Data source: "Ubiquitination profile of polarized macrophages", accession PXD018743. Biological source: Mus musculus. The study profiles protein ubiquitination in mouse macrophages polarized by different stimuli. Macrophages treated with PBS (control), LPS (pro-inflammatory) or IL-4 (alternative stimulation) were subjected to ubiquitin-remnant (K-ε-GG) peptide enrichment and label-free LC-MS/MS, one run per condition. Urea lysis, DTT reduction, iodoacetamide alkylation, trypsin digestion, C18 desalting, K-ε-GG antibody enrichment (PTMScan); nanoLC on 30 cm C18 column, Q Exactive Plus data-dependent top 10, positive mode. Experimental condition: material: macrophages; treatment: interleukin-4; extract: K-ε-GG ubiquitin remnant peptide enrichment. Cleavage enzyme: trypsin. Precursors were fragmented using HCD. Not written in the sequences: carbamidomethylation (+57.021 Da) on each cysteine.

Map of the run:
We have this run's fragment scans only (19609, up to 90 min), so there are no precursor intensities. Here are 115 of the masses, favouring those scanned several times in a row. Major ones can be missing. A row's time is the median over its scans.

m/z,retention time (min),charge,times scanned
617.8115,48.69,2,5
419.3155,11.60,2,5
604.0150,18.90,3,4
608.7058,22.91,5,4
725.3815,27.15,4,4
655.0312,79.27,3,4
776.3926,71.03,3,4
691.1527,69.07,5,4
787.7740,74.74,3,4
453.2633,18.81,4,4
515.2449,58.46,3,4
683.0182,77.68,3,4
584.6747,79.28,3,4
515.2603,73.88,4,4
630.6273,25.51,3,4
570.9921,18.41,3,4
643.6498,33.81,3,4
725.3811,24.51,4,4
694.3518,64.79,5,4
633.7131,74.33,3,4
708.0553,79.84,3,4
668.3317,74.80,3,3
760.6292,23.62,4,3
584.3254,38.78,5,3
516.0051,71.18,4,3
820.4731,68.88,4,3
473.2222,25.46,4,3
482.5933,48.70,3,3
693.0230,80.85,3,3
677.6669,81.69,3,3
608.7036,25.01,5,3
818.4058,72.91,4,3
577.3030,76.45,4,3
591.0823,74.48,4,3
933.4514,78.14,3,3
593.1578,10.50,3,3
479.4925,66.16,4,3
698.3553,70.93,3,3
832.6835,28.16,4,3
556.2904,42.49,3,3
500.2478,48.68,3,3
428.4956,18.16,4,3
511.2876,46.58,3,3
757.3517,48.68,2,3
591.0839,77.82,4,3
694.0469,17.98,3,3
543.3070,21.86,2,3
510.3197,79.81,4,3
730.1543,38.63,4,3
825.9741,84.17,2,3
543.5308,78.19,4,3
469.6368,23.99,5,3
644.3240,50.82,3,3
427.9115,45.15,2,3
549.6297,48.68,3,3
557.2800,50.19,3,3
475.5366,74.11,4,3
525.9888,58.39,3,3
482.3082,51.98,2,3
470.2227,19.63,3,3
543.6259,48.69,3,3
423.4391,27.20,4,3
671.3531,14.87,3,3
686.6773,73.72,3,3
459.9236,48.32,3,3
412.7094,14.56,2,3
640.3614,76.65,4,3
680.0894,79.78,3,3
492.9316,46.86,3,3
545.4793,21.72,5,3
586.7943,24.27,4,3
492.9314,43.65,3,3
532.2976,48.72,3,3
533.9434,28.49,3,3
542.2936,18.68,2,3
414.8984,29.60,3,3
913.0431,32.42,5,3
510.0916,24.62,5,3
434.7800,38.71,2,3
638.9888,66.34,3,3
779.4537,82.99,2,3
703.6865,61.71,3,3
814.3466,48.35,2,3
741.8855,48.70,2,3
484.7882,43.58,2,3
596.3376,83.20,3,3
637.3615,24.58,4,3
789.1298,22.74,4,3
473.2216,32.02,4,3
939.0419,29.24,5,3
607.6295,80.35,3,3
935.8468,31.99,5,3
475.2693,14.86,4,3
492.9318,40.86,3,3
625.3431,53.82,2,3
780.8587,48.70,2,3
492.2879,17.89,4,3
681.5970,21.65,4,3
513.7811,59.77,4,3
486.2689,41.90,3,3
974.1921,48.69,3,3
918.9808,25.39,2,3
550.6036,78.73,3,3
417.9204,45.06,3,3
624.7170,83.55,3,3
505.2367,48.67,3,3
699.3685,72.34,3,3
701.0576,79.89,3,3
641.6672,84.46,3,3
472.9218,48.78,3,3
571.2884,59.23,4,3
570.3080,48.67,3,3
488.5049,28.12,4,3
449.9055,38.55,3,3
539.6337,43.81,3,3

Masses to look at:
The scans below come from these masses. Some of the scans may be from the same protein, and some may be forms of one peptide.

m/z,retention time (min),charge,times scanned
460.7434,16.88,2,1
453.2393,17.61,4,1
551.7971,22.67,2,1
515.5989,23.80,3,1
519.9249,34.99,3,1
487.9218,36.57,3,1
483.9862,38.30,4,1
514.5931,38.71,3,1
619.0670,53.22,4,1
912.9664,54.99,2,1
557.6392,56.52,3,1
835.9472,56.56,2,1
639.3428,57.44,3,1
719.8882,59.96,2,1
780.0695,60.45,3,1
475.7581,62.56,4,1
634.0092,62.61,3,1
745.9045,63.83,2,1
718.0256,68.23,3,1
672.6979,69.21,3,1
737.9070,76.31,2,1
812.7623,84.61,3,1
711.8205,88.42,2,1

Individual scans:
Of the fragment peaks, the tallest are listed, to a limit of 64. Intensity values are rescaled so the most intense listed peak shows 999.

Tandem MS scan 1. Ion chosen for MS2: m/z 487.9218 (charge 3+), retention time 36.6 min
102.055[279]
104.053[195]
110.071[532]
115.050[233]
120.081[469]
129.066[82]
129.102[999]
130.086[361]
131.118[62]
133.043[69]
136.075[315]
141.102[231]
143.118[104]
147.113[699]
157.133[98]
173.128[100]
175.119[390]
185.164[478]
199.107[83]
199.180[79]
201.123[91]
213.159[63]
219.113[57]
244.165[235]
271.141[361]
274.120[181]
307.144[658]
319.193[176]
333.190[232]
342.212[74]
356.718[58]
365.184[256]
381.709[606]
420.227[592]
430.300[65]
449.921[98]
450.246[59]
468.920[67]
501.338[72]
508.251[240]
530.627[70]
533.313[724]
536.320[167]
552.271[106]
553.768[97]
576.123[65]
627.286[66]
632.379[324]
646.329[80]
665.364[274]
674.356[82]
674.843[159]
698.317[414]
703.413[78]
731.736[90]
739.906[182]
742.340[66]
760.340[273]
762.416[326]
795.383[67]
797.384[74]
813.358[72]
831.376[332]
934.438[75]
Proposed peptides:
#1 IK[GG]ATHVAFDSMK: confident, 99%
Fragment assignments:
imm M 104.05
imm H 110.07
imm F 120.08
y1-H2O 129.10
y1-NH3 130.09
y1 147.11
b5++ 333.19
y3 365.18
y10++ 553.77
y5 627.29
b5 665.36
y11++ 674.84
y6 698.32
y7 797.38
y8 934.44

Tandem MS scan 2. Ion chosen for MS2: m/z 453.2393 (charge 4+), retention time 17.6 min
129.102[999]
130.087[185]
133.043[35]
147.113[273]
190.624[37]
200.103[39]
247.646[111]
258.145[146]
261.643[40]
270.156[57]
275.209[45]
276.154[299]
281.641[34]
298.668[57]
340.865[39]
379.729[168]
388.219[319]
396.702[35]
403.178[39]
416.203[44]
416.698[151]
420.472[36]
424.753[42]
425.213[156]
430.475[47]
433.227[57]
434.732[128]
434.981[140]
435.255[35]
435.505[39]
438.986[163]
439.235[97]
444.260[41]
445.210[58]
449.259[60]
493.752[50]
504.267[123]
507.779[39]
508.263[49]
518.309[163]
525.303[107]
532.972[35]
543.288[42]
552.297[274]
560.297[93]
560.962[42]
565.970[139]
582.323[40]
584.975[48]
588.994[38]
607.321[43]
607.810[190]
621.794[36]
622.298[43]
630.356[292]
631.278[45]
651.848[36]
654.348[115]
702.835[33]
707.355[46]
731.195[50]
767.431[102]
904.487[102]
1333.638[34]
Proposed peptides:
#1 HK[GG]QAQAQHLESYKK: confident, 99%
Fragment assignments:
y1-H2O 129.10
y1-NH3 130.09
y1 147.11
y2 275.21
b4-NH3++ 281.64
y8-H2O++ 507.78
b3 508.26
y4 525.30
y9-H2O++ 543.29
y9++ 552.30
y10-H2O++ 607.32
y10-NH3++ 607.81
y11++ 651.85
y5 654.35
b5 707.36
y6 767.43
y7 904.49

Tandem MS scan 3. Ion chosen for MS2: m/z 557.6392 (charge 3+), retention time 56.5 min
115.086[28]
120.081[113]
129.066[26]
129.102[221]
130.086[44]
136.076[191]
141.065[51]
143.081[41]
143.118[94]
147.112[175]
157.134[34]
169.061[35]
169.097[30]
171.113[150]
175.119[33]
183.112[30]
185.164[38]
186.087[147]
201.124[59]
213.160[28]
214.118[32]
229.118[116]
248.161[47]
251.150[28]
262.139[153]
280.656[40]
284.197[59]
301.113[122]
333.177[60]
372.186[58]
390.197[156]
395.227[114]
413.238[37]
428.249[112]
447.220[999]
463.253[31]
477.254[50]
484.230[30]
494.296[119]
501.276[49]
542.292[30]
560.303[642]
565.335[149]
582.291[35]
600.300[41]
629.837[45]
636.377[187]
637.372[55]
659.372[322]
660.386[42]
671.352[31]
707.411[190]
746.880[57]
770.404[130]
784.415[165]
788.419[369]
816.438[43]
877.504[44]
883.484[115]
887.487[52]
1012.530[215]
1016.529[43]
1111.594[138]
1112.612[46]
Proposed peptides:
#1 LGLEK[GG]EVEVIGGADK: confident, 99%
Fragment assignments:
int GA 129.07
y1-H2O 129.10
y1-NH3 130.09
a2 143.12
y1 147.11
b2 171.11
int VI-CO 185.16
int GGA 186.09
int EV-CO 201.12
int VI 213.16
int EV 229.12
y2 262.14
y6++ 280.66
b3 284.20
int GGAD 301.11
y3 333.18
y4-H2O 372.19
y4 390.20
b4-H2O 395.23
b4 413.24
y5 447.22
y6-H2O 542.29
y6 560.30
int EK[GG]EV 600.30
y11++ 629.84
b5-H2O 637.37
y7 659.37
y8-H2O 770.40
b6 784.42
y8 788.42
b7 883.48
y9 887.49
b8 1012.53
y10 1016.53
b9 1111.59

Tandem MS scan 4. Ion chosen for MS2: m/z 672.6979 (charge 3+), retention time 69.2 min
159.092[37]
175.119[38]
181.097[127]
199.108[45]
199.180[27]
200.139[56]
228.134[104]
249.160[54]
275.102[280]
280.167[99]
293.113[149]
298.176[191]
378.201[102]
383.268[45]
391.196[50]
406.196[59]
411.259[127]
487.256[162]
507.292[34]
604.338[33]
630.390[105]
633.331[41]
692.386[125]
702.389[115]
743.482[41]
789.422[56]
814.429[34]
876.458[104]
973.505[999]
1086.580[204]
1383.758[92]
Proposed peptides:
#1 [Acetyl]-SYINLPTVLPSSPSK[GG]TR: confident, 99%
Fragment assignments:
y1 175.12
int PT-H2O 181.10
int PT 199.11
int IN-CO 200.14
int IN 228.13
b2-H2O 275.10
int PTV-H2O 280.17
b2 293.11
int PTV 298.18
a3 378.20
int YIN 391.20
b3 406.20
int LPTV 411.26
y8++ 487.26
b5 633.33
y12++ 692.39
y5 702.39
y6 789.42
y7 876.46
y8 973.51
y9 1086.58
y12 1383.76

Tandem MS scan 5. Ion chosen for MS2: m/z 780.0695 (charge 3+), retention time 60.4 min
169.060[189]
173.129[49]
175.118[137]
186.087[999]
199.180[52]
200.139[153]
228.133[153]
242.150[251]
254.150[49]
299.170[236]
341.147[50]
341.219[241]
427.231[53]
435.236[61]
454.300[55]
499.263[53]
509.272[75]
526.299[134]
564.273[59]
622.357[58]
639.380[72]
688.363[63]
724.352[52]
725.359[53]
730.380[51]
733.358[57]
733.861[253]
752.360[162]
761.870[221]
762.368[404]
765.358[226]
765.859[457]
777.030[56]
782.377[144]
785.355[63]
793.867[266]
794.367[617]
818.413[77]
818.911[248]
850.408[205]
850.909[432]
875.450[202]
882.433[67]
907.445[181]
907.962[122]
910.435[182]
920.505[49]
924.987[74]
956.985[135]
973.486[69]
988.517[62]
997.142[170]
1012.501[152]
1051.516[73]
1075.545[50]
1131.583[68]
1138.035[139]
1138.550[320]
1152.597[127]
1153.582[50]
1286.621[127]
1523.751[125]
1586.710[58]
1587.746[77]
Proposed peptides:
#1 GQIQVILGPM[Oxidation]FSGK[GG]STELM[Oxidation]R: confident, 99%
Fragment assignments:
b2-NH3 169.06
y1 175.12
b2 186.09
b3 299.17
int IQV 341.22
b4 427.23
y3 435.24
int IQVI 454.30
b5-NH3 509.27
b5 526.30
b6-NH3 622.36
b6 639.38
y6-CH4SO 688.36
y12-CH4SO++ 733.36
y6 752.36
y13-CH4SO++ 761.87
y13-CH4SO++ isotope 762.37
y12++ 765.36
y13-NH3++ 785.36
y13++ 793.87
y14-CH4SO++ 818.41
y14++ 850.41
y8 1051.52
y9 1138.55

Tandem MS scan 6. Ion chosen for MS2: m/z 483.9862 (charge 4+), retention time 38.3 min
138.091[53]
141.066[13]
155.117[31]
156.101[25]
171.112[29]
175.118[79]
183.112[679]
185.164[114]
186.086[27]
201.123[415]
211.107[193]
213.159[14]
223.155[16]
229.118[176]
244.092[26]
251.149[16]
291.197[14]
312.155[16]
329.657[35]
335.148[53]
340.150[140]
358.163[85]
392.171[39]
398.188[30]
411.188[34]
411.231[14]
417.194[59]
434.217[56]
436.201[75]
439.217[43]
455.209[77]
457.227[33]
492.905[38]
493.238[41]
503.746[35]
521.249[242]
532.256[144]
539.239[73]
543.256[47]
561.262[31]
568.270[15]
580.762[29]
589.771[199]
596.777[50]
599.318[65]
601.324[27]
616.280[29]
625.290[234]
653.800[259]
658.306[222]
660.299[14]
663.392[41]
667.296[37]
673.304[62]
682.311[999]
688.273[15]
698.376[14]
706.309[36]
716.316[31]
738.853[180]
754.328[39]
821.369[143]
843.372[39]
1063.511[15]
Proposed peptides:
#1 EVEVIGGADK[GG]YHSVCR: confident, 99%
Fragment assignments:
int IG 171.11
y1 175.12
int VI-CO 185.16
int GGA 186.09
a2 201.12
b2-H2O 211.11
int VI 213.16
b2 229.12
int GAD 244.09
y5++ 329.66
y2 335.15
b3-H2O 340.15
b3 358.16
y6++ 411.19
y9+++ 417.19
y3 434.22
y10+++ 436.20
b4-H2O 439.22
y11+++ 455.21
b4 457.23
y12+++ 492.91
y12+++ isotope 493.24
y4 521.25
y7++ 532.26
y8-H2O++ 580.76
y8++ 589.77
y9-H2O++ 616.28
y9++ 625.29
y10++ 653.80
y5 658.31
y11-H2O++ 673.30
y11++ 682.31
y12++ 738.85
y6 821.37
y7 1063.51

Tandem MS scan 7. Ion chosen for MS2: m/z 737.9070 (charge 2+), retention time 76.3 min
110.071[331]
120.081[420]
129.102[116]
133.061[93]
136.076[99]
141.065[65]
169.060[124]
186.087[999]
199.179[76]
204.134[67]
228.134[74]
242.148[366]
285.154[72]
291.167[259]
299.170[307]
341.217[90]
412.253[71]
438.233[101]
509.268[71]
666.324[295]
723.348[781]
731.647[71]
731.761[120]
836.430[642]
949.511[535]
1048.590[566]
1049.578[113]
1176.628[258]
Proposed peptides:
#1 GQIQVILGPMFSGK: confident, 99%
Fragment assignments:
imm F 120.08
y1-H2O 129.10
b2-NH3 169.06
b2 186.09
y2 204.13
int QV 228.13
int QI 242.15
y3 291.17
b3 299.17
int IQV 341.22
y4 438.23
b5-NH3 509.27
y6 666.32
y7 723.35
y8 836.43
y9 949.51
y10 1048.59
y11 1176.63

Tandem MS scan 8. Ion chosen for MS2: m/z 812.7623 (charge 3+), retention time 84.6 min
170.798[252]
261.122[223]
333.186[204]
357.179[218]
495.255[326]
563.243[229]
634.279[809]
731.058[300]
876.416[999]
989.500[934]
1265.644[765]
Proposed peptides:
#1 YPVAIATAGDLVYLLK[GG]ADDSAR: probable, 90%
Fragment assignments:
b2 261.12
y3 333.19
int AGDL 357.18
y8++ 495.26
y5 563.24
y6 634.28
y7 876.42
y8 989.50
y10 1265.64

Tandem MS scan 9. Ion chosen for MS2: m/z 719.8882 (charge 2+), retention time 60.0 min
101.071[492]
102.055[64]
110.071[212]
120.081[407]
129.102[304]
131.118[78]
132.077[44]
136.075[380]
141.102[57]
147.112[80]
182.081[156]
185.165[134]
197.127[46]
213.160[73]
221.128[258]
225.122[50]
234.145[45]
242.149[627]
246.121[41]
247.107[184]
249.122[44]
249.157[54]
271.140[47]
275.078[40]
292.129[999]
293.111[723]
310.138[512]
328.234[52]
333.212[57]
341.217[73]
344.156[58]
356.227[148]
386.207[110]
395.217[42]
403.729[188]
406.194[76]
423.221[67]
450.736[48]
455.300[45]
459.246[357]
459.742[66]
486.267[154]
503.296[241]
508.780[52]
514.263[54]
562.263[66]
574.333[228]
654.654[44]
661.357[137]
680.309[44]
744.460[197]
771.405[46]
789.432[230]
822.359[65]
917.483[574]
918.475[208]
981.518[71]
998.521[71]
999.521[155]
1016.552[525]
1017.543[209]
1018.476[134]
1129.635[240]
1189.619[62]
Proposed peptides:
#1 K[GG]LFASQQVLQY: confident, 99%
Fragment assignments:
imm Q 101.07
imm F 120.08
imm Y 136.08
y1 182.08
int VL-CO 185.17
int VL 213.16
int LQ 242.15
y2-H2O 292.13
y2-NH3 293.11
y2 310.14
a2 328.23
int QVL 341.22
int SQQ 344.16
b2 356.23
b6-H2O++ 386.21
b6++ 395.22
y3-NH3 406.19
y3 423.22
b7-NH3++ 450.74
b7++ 459.25
b3-NH3 486.27
b3 503.30
b8++ 508.78
b4 574.33
b6-H2O 771.41
b6 789.43
b7 917.48
y8-H2O 918.48
b8-NH3 999.52
b8 1016.55
b9 1129.64

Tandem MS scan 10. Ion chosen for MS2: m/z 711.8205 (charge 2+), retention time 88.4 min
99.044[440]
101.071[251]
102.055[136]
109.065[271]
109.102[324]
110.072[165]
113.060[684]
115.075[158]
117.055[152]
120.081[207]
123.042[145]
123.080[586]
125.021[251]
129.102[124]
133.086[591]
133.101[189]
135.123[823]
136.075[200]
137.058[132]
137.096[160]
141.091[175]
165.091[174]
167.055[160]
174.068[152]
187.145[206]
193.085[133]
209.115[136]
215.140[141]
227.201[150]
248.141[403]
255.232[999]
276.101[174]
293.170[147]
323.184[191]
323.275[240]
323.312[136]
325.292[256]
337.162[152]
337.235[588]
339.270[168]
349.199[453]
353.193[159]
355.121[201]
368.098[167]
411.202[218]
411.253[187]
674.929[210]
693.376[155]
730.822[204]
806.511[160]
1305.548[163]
Proposed peptides: not identified

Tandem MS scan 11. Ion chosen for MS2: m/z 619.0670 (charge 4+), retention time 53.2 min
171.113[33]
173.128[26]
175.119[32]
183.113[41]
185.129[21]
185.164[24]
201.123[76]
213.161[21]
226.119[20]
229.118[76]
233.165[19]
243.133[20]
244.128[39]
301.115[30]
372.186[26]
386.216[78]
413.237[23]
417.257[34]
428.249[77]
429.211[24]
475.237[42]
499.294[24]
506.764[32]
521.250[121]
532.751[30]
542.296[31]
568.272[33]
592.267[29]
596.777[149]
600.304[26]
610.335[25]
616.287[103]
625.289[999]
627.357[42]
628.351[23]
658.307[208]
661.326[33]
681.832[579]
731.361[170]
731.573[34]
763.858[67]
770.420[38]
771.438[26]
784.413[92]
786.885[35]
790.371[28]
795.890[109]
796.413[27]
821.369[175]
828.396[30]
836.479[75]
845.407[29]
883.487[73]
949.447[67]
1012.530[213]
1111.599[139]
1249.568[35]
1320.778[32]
Compared with scan 6, the neutral mass is about 540.32 Da heavier. Shared peaks include that scan's y1, y4, y5 and y6.
Proposed peptides:
#1 LGLEK[GG]EVEVIGGADKYHSVCR: confident, 99%
Fragment assignments:
b2 171.11
y1 175.12
int VI-CO 185.16
int EV-CO 201.12
int VI 213.16
int EV 229.12
int LE 243.13
int DK 244.13
int GGAD 301.12
int EK[GG] 372.19
b4 413.24
y7++ 475.24
b8++ 506.76
y4 521.25
y8++ 532.75
int GLEK[GG] 542.30
y9++ 568.27
y10++ 596.78
y11-H2O++ 616.29
y11++ 625.29
y5 658.31
y12++ 681.83
y13++ 731.36
b6 784.41
y14-H2O++ 786.89
y14++ 795.89
y6 821.37
b7 883.49
b8 1012.53
b9 1111.60
y11 1249.57

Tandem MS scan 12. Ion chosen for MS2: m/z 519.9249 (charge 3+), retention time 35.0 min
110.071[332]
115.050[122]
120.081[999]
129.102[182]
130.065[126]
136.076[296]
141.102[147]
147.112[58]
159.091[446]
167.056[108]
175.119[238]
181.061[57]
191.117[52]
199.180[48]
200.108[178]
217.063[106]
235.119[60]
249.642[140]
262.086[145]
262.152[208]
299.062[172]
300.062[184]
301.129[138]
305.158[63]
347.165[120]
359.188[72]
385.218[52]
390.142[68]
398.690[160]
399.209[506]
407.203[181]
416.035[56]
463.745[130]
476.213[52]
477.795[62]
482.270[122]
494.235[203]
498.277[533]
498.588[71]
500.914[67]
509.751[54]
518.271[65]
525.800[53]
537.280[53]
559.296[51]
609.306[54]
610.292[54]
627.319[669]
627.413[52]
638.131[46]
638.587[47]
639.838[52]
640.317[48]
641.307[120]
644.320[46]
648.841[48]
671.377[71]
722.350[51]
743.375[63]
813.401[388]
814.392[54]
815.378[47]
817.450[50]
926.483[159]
Proposed peptides:
#1 M[Oxidation]NQK[GG]LWEVHSR: confident, 99%
Fragment assignments:
imm H 110.07
imm W 159.09
y1 175.12
y3++ 200.11
y4++ 249.64
b2 262.09
y2 262.15
y5-H2O++ 305.16
b3 390.14
y6-NH3++ 398.69
y3 399.21
y6++ 407.20
y7++ 463.75
y4 498.28
parent-CH4SO+++ 498.59
y5-H2O 609.31
y5-NH3 610.29
y5 627.32
y9-H2O++ 639.84
y9++ 648.84
y6 813.40
y7 926.48

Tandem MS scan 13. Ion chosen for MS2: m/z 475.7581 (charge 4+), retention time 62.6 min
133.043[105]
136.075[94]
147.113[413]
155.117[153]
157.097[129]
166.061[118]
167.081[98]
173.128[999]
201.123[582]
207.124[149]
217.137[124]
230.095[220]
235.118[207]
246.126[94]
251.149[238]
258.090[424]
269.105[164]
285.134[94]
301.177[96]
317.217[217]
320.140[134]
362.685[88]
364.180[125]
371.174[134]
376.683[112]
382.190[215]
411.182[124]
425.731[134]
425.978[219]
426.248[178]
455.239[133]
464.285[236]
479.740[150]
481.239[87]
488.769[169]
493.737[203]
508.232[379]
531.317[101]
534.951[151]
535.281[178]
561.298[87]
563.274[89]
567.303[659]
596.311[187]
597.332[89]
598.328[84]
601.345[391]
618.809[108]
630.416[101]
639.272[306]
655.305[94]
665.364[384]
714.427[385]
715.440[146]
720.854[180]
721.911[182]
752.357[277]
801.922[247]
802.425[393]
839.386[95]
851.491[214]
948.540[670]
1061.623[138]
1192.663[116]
Proposed peptides:
#1 LSPCLHMLPHLHFGLK: confident, 99%
Fragment assignments:
imm C(cam) 133.04
y1 147.11
a2 173.13
b2 201.12
int PH-CO 207.12
int PC-CO 230.10
int PH 235.12
int LH 251.15
int PC 258.09
int HM 269.11
int HF 285.13
y5++ 301.18
y3 317.22
int PCL 371.17
int LHM 382.19
int CLH 411.18
y14++++ 425.73
y14++++ isotope 425.98
y7++ 426.25
int LHFG 455.24
y4 464.29
int PCLH 508.23
y9++ 531.32
y13+++ 534.95
int HLHF 535.28
y14+++ 567.30
y15+++ 596.31
y5 601.35
int PCLHM 639.27
y11++ 665.36
y6 714.43
y12++ 721.91
int PCLHML 752.36
y13++ 801.92
y13++ isotope 802.43
b7 839.39
y7 851.49
y8 948.54
y9 1061.62
y10 1192.66

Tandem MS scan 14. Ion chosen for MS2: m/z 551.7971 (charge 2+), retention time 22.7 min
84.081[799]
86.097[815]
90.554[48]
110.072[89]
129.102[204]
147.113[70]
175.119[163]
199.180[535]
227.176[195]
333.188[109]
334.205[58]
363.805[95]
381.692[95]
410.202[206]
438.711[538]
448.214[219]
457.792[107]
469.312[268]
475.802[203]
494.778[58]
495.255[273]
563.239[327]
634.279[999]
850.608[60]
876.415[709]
Relative to scan 8, the neutral mass is about 1333.69 Da lighter. Shared peaks include scan 8's y3, y5, y6, y7 and y8++.
Proposed peptides:
#1 LLK[GG]ADDSAR: confident, 99%
Fragment assignments:
imm L/I 86.10
y1 175.12
a2 199.18
b2 227.18
y3 333.19
y7++ 438.71
y4 448.21
b3 469.31
y8++ 495.26
y5 563.24
y6 634.28
y7 876.42

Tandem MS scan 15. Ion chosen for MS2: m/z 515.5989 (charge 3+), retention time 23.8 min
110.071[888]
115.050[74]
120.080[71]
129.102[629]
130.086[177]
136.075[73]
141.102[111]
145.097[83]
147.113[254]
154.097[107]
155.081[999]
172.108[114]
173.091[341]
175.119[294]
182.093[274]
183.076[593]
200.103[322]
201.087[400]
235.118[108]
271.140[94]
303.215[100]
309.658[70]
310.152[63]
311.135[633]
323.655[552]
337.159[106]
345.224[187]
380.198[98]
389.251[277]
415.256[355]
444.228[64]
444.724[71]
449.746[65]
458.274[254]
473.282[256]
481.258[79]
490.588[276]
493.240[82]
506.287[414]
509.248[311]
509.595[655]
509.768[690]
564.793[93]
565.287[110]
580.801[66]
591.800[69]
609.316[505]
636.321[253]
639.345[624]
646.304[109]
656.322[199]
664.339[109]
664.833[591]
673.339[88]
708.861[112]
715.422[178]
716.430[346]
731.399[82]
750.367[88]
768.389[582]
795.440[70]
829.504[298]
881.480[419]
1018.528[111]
Proposed peptides:
#1 QAQAQHLESYK[GG]K: confident, 99%
Fragment assignments:
imm H 110.07
y1-H2O 129.10
y1-NH3 130.09
imm Y 136.08
y1 147.11
a2 172.11
b2-H2O 182.09
b2-NH3 183.08
b2 200.10
int AQA 271.14
b3-H2O 310.15
b3-NH3 311.14
b6-H2O++ 323.66
int AQH 337.16
b7-H2O++ 380.20
y2 389.25
b8-H2O++ 444.72
int SYK[GG] 493.24
b5-H2O 509.25
parent-H2O+++ 509.60
y7++ 509.77
y8-H2O++ 564.79
y8-NH3++ 565.29
y9++ 609.32
y4 639.35
b6-H2O 646.30
y10-H2O++ 664.34
y10-NH3++ 664.83
y10++ 673.34
y11++ 708.86
y5-H2O 750.37
y5 768.39
y6 881.48
y7 1018.53

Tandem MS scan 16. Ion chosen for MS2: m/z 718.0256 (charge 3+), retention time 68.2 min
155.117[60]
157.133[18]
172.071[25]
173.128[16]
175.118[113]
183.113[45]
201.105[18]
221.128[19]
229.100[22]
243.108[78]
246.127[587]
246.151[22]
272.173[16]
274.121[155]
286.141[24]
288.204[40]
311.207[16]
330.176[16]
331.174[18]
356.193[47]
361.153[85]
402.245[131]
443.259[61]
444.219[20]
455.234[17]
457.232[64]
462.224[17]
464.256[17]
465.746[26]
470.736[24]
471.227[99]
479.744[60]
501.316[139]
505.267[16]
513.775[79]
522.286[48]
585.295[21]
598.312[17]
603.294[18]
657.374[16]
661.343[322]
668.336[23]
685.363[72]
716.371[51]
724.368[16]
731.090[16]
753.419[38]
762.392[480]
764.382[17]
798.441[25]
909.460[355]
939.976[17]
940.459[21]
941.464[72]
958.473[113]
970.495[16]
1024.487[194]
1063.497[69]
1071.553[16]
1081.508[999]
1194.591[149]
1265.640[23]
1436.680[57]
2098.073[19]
Proposed peptides:
#1 CLSK[GG]LGNALGDFTCVNIR: confident, 99%
Fragment assignments:
int GN 172.07
y1 175.12
int GNA 243.11
a2 246.13
b2 274.12
int LGD 286.14
y2 288.20
int SK[GG] 330.18
y5++ 331.17
int LGNA 356.19
b3 361.15
y3 402.25
int LSK[GG] 443.26
b7++ 444.22
y7++ 455.23
b8-H2O++ 470.74
b8-NH3++ 471.23
b8++ 479.74
y4 501.32
b4 603.29
y5 661.34
b5 716.37
y6 762.39
y7 909.46
y16++ 939.98
b8-H2O 940.46
b8 958.47
y8 1024.49
y9-H2O 1063.50
b9 1071.55
y9 1081.51
y10 1194.59
y11 1265.64
y13 1436.68

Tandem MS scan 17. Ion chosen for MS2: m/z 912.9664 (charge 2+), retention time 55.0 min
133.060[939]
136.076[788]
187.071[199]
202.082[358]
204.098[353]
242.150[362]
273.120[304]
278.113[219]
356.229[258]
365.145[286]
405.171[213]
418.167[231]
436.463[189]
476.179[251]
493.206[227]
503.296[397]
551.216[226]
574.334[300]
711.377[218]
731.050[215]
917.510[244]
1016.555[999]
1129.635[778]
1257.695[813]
Against scan 9, this peptide measures about 386.16 Da heavier. The peaks in common include scan 9's b2, b3, b4, b8 and b9.
Proposed peptides:
#1 K[GG]LFASQQVLQYNSAN: confident, 99%
Fragment assignments:
y1 133.06
imm Y 136.08
y2-NH3 187.07
int NS 202.08
y2 204.10
int LQ 242.15
y3-H2O 273.12
int YN 278.11
b2 356.23
int YNS 365.15
y4 405.17
int QYNS 493.21
b3 503.30
b4 574.33
b8 1016.56
b9 1129.64
b10 1257.70

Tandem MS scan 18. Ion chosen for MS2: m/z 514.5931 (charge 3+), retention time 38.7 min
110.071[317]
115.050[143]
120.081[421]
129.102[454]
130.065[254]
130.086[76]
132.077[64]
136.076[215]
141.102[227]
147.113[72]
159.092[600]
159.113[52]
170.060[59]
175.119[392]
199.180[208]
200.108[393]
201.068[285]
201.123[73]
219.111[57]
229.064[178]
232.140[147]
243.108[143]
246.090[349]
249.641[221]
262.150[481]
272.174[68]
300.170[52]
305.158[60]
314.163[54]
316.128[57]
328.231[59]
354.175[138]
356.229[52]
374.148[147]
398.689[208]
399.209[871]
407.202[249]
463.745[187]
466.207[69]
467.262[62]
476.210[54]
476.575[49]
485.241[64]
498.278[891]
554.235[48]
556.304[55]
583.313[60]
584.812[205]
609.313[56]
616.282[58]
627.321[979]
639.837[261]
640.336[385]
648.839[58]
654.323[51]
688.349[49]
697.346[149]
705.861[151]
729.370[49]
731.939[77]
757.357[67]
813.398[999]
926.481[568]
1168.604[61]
Against scan 12, this peptide measures about 16.00 Da lighter. The peaks in common include that scan's y4, y4++, y5, y6, y6++, y7, y7++ and y9++. Moved by the same mass: scan 12's b2 to 246.09, b3 to 374.15.
Proposed peptides:
#1 MNQK[GG]LWEVHSR: confident, 99%
Fragment assignments:
imm H 110.07
imm W 159.09
y1 175.12
y3++ 200.11
b2-NH3 229.06
int NQ 243.11
b2 246.09
y4++ 249.64
y2 262.15
int LW-CO 272.17
int LW 300.17
y5-H2O++ 305.16
y5++ 314.16
int WE 316.13
int K[GG]L-CO 328.23
int K[GG]L 356.23
b3 374.15
y6-NH3++ 398.69
y3 399.21
y6++ 407.20
y7++ 463.75
y4 498.28
y8++ 584.81
y5-H2O 609.31
b4 616.28
y5 627.32
y9-H2O++ 639.84
y9-H2O++ isotope 640.34
y9++ 648.84
y10-NH3++ 697.35
y10++ 705.86
b5 729.37
y6 813.40
y7 926.48

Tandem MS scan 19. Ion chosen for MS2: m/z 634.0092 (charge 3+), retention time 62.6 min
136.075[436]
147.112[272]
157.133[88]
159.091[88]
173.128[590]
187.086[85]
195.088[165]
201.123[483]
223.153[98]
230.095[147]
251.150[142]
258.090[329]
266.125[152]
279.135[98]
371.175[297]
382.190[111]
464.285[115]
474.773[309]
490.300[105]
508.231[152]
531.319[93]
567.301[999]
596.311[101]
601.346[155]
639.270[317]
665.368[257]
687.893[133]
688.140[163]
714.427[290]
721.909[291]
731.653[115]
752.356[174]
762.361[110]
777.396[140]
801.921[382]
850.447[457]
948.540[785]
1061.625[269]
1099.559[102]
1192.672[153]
The same neutral mass as scan 13, in a different charge state and at about the same time. Recurring here: scan 13's y9, y9++, y10, y11++, y12++, y13++, y14+++ and y15+++.
Proposed peptides:
#1 LSPCLHMLPHLHFGLK: confident, 99%
Fragment assignments:
y1 147.11
a2 173.13
b2 201.12
int LH-CO 223.15
int PC-CO 230.10
int LH 251.15
int PC 258.09
int PCL 371.18
int LHM 382.19
y4 464.29
y8++ 474.77
int PCLH 508.23
y9++ 531.32
y14+++ 567.30
y15+++ 596.31
y5 601.35
int PCLHM 639.27
y11++ 665.37
y6 714.43
y12++ 721.91
int PCLHML 752.36
y13++ 801.92
y14++ 850.45
y8 948.54
y9 1061.63
y10 1192.67

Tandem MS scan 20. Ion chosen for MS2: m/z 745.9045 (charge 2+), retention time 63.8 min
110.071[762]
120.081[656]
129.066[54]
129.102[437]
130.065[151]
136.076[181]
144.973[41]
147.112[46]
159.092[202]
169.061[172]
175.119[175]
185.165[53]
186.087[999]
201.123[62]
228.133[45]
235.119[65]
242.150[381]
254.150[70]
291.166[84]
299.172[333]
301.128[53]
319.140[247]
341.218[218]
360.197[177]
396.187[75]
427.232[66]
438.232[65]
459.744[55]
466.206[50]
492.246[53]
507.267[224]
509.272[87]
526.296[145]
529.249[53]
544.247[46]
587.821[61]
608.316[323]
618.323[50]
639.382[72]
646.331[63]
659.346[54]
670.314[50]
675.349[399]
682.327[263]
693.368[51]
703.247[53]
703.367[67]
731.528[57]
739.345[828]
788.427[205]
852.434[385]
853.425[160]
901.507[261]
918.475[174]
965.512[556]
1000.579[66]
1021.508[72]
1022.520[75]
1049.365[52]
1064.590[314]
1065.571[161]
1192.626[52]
Relative to scan 7, this peptide measures about 15.99 Da heavier. Shared peaks include scan 7's b2, b3, y3 and y4. Shifted by that mass: that scan's y6 to 682.33, y7 to 739.35, y8 to 852.43, y9 to 965.51, y10 to 1064.59.
Proposed peptides:
#1 GQIQVILGPM[Oxidation]FSGK: confident, 99%
Fragment assignments:
imm F 120.08
y1-H2O 129.10
y1 147.11
b2-NH3 169.06
b2 186.09
int QV 228.13
int QI 242.15
y3 291.17
b3 299.17
int IQV 341.22
b4 427.23
y4 438.23
b5-NH3 509.27
b5 526.30
y11-H2O++ 587.82
y6-CH4SO 618.32
b6 639.38
y7-CH4SO 675.35
y6 682.33
y7 739.35
y8-CH4SO 788.43
y8 852.43
y9 965.51
y10-CH4SO 1000.58
y10 1064.59
y11 1192.63

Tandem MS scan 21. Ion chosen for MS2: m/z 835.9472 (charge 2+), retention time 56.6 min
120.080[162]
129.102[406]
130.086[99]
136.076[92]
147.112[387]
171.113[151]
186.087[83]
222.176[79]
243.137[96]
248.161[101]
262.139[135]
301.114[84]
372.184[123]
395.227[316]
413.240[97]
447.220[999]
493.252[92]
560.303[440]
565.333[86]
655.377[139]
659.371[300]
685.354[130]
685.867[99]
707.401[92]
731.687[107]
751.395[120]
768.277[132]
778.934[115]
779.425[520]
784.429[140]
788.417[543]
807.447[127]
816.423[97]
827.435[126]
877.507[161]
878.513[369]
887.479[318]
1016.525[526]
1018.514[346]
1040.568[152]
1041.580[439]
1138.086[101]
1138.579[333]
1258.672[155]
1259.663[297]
Same neutral mass as scan 3, in a different charge state and at about the same time. Shared peaks include that scan's y1, y2, y5, y6, y7, y8, y9 and y10.
Proposed peptides:
#1 LGLEK[GG]EVEVIGGADK: probable, 90%
Fragment assignments:
y1-H2O 129.10
y1-NH3 130.09
y1 147.11
b2 171.11
int GGA 186.09
y2 262.14
int GGAD 301.11
y4-H2O 372.18
b4-H2O 395.23
b4 413.24
y5 447.22
y6 560.30
b5 655.38
y7 659.37
y12-H2O++ 685.35
y8 788.42
parent-NH3++ 827.44
y9 887.48
y10 1016.53
y11 1258.67

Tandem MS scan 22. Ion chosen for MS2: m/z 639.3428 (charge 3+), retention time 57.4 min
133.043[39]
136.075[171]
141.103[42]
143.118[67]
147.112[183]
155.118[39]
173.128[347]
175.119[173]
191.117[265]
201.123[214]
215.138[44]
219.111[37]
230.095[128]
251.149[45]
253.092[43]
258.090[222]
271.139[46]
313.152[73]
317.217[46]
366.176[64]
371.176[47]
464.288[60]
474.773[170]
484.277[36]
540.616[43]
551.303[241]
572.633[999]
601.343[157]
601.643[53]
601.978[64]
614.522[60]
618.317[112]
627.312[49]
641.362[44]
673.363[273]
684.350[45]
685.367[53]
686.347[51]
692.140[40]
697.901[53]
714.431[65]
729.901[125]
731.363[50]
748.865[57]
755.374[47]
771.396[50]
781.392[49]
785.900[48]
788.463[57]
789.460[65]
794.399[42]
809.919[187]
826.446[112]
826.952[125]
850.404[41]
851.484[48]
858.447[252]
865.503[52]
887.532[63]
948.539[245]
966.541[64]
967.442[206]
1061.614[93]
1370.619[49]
Relative to scan 19, this peptide measures about 16.00 Da heavier. Recurring here: that scan's b2, y1, y4, y5, y6, y8, y8++ and y9. Shifted by that mass, divided by the ion's charge: that scan's y11++ to 673.36, y12++ to 729.90, y13++ to 809.92, y14++ to 858.45, y14+++ to 572.63.
Proposed peptides:
#1 LSPCLHM[Oxidation]LPHLHFGLK: probable, 90%
Fragment assignments:
imm C(cam) 133.04
y1 147.11
a2 173.13
b2 201.12
y3 317.22
int PCL 371.18
y4 464.29
y8++ 474.77
y14+++ 572.63
y5 601.34
y15+++ 601.64
y15+++ isotope 601.98
y11-CH4SO++ 641.36
y11++ 673.36
y12-CH4SO++ 697.90
y6 714.43
y12++ 729.90
y13++ 809.92
y14-CH4SO++ 826.45
y14-CH4SO++ isotope 826.95
y7 851.48
y14++ 858.45
y8 948.54
y9 1061.61

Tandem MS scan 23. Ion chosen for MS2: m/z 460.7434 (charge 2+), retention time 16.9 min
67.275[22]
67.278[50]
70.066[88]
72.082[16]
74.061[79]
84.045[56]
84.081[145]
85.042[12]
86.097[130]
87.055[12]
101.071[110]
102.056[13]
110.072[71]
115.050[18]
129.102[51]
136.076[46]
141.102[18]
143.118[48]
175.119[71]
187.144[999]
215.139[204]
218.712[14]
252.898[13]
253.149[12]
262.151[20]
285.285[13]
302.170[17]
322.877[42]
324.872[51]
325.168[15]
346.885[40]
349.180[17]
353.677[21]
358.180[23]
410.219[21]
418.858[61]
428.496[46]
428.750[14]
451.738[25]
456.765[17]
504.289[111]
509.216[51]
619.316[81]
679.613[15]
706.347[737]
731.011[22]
Proposed peptides:
#1 TLSDK[GG]SR: confident, 99%
Fragment assignments:
a1 74.06
imm L/I 86.10
y1 175.12
a2 187.14
b2 215.14
y2 262.15
b3 302.17
y5++ 353.68
y6++ 410.22
parent-H2O++ 451.74
y3 504.29
y4 619.32
y5 706.35

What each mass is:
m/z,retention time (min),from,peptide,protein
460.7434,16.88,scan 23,TLSDK[GG]SR,Dtnbp1
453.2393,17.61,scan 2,HK[GG]QAQAQHLESYKK,Dtnbp1
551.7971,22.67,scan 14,LLK[GG]ADDSAR,Fbxw8
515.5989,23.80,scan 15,QAQAQHLESYK[GG]K,Dtnbp1
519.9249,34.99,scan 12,M[Oxidation]NQK[GG]LWEVHSR,Fbxw8
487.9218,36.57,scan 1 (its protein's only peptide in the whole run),IK[GG]ATHVAFDSMK,Agpat5 (rests on one peptide)
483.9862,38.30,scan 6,EVEVIGGADK[GG]YHSVCR,Tk1
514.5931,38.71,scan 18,MNQK[GG]LWEVHSR,Fbxw8
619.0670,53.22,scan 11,LGLEK[GG]EVEVIGGADKYHSVCR,Tk1
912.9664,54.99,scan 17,K[GG]LFASQQVLQYNSAN,Tk1
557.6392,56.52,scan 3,LGLEK[GG]EVEVIGGADK,Tk1
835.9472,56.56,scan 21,LGLEK[GG]EVEVIGGADK,Tk1
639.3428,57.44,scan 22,LSPCLHM[Oxidation]LPHLHFGLK,Kars1
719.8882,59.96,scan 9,K[GG]LFASQQVLQY,Tk1
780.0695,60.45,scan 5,GQIQVILGPM[Oxidation]FSGK[GG]STELM[Oxidation]R,Tk1
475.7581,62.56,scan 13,LSPCLHMLPHLHFGLK,Kars1
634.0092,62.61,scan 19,LSPCLHMLPHLHFGLK,Kars1
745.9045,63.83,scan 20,GQIQVILGPM[Oxidation]FSGK,Tk1
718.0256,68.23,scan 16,CLSK[GG]LGNALGDFTCVNIR,Fbxw8
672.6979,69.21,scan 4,[Acetyl]-SYINLPTVLPSSPSK[GG]TR,Tk1
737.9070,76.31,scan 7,GQIQVILGPMFSGK,Tk1
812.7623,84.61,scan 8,YPVAIATAGDLVYLLK[GG]ADDSAR,Fbxw8
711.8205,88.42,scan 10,unassigned,-

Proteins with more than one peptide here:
- Scans 2, 15 and 23: 3 peptides of Dysbindin (Dtnbp1, Q91WZ8). These scans cover residues 22-28 and 147-160 of its 352 residues.
- Scans 3, 4, 5, 6, 7, 9, 11, 17, 20 and 21: 8 peptides of Thymidine kinase, cytosolic (Tk1, P04184). These scans cover residues 2-38, 166-186 and 219-233 of its 233 residues.
- Scans 8, 12, 14, 16 and 18: 4 peptides of F-box/WD repeat-containing protein 8 (Fbxw8, Q8BIA4). These scans cover residues 357-378, 424-441 and 504-514 of its 598 residues.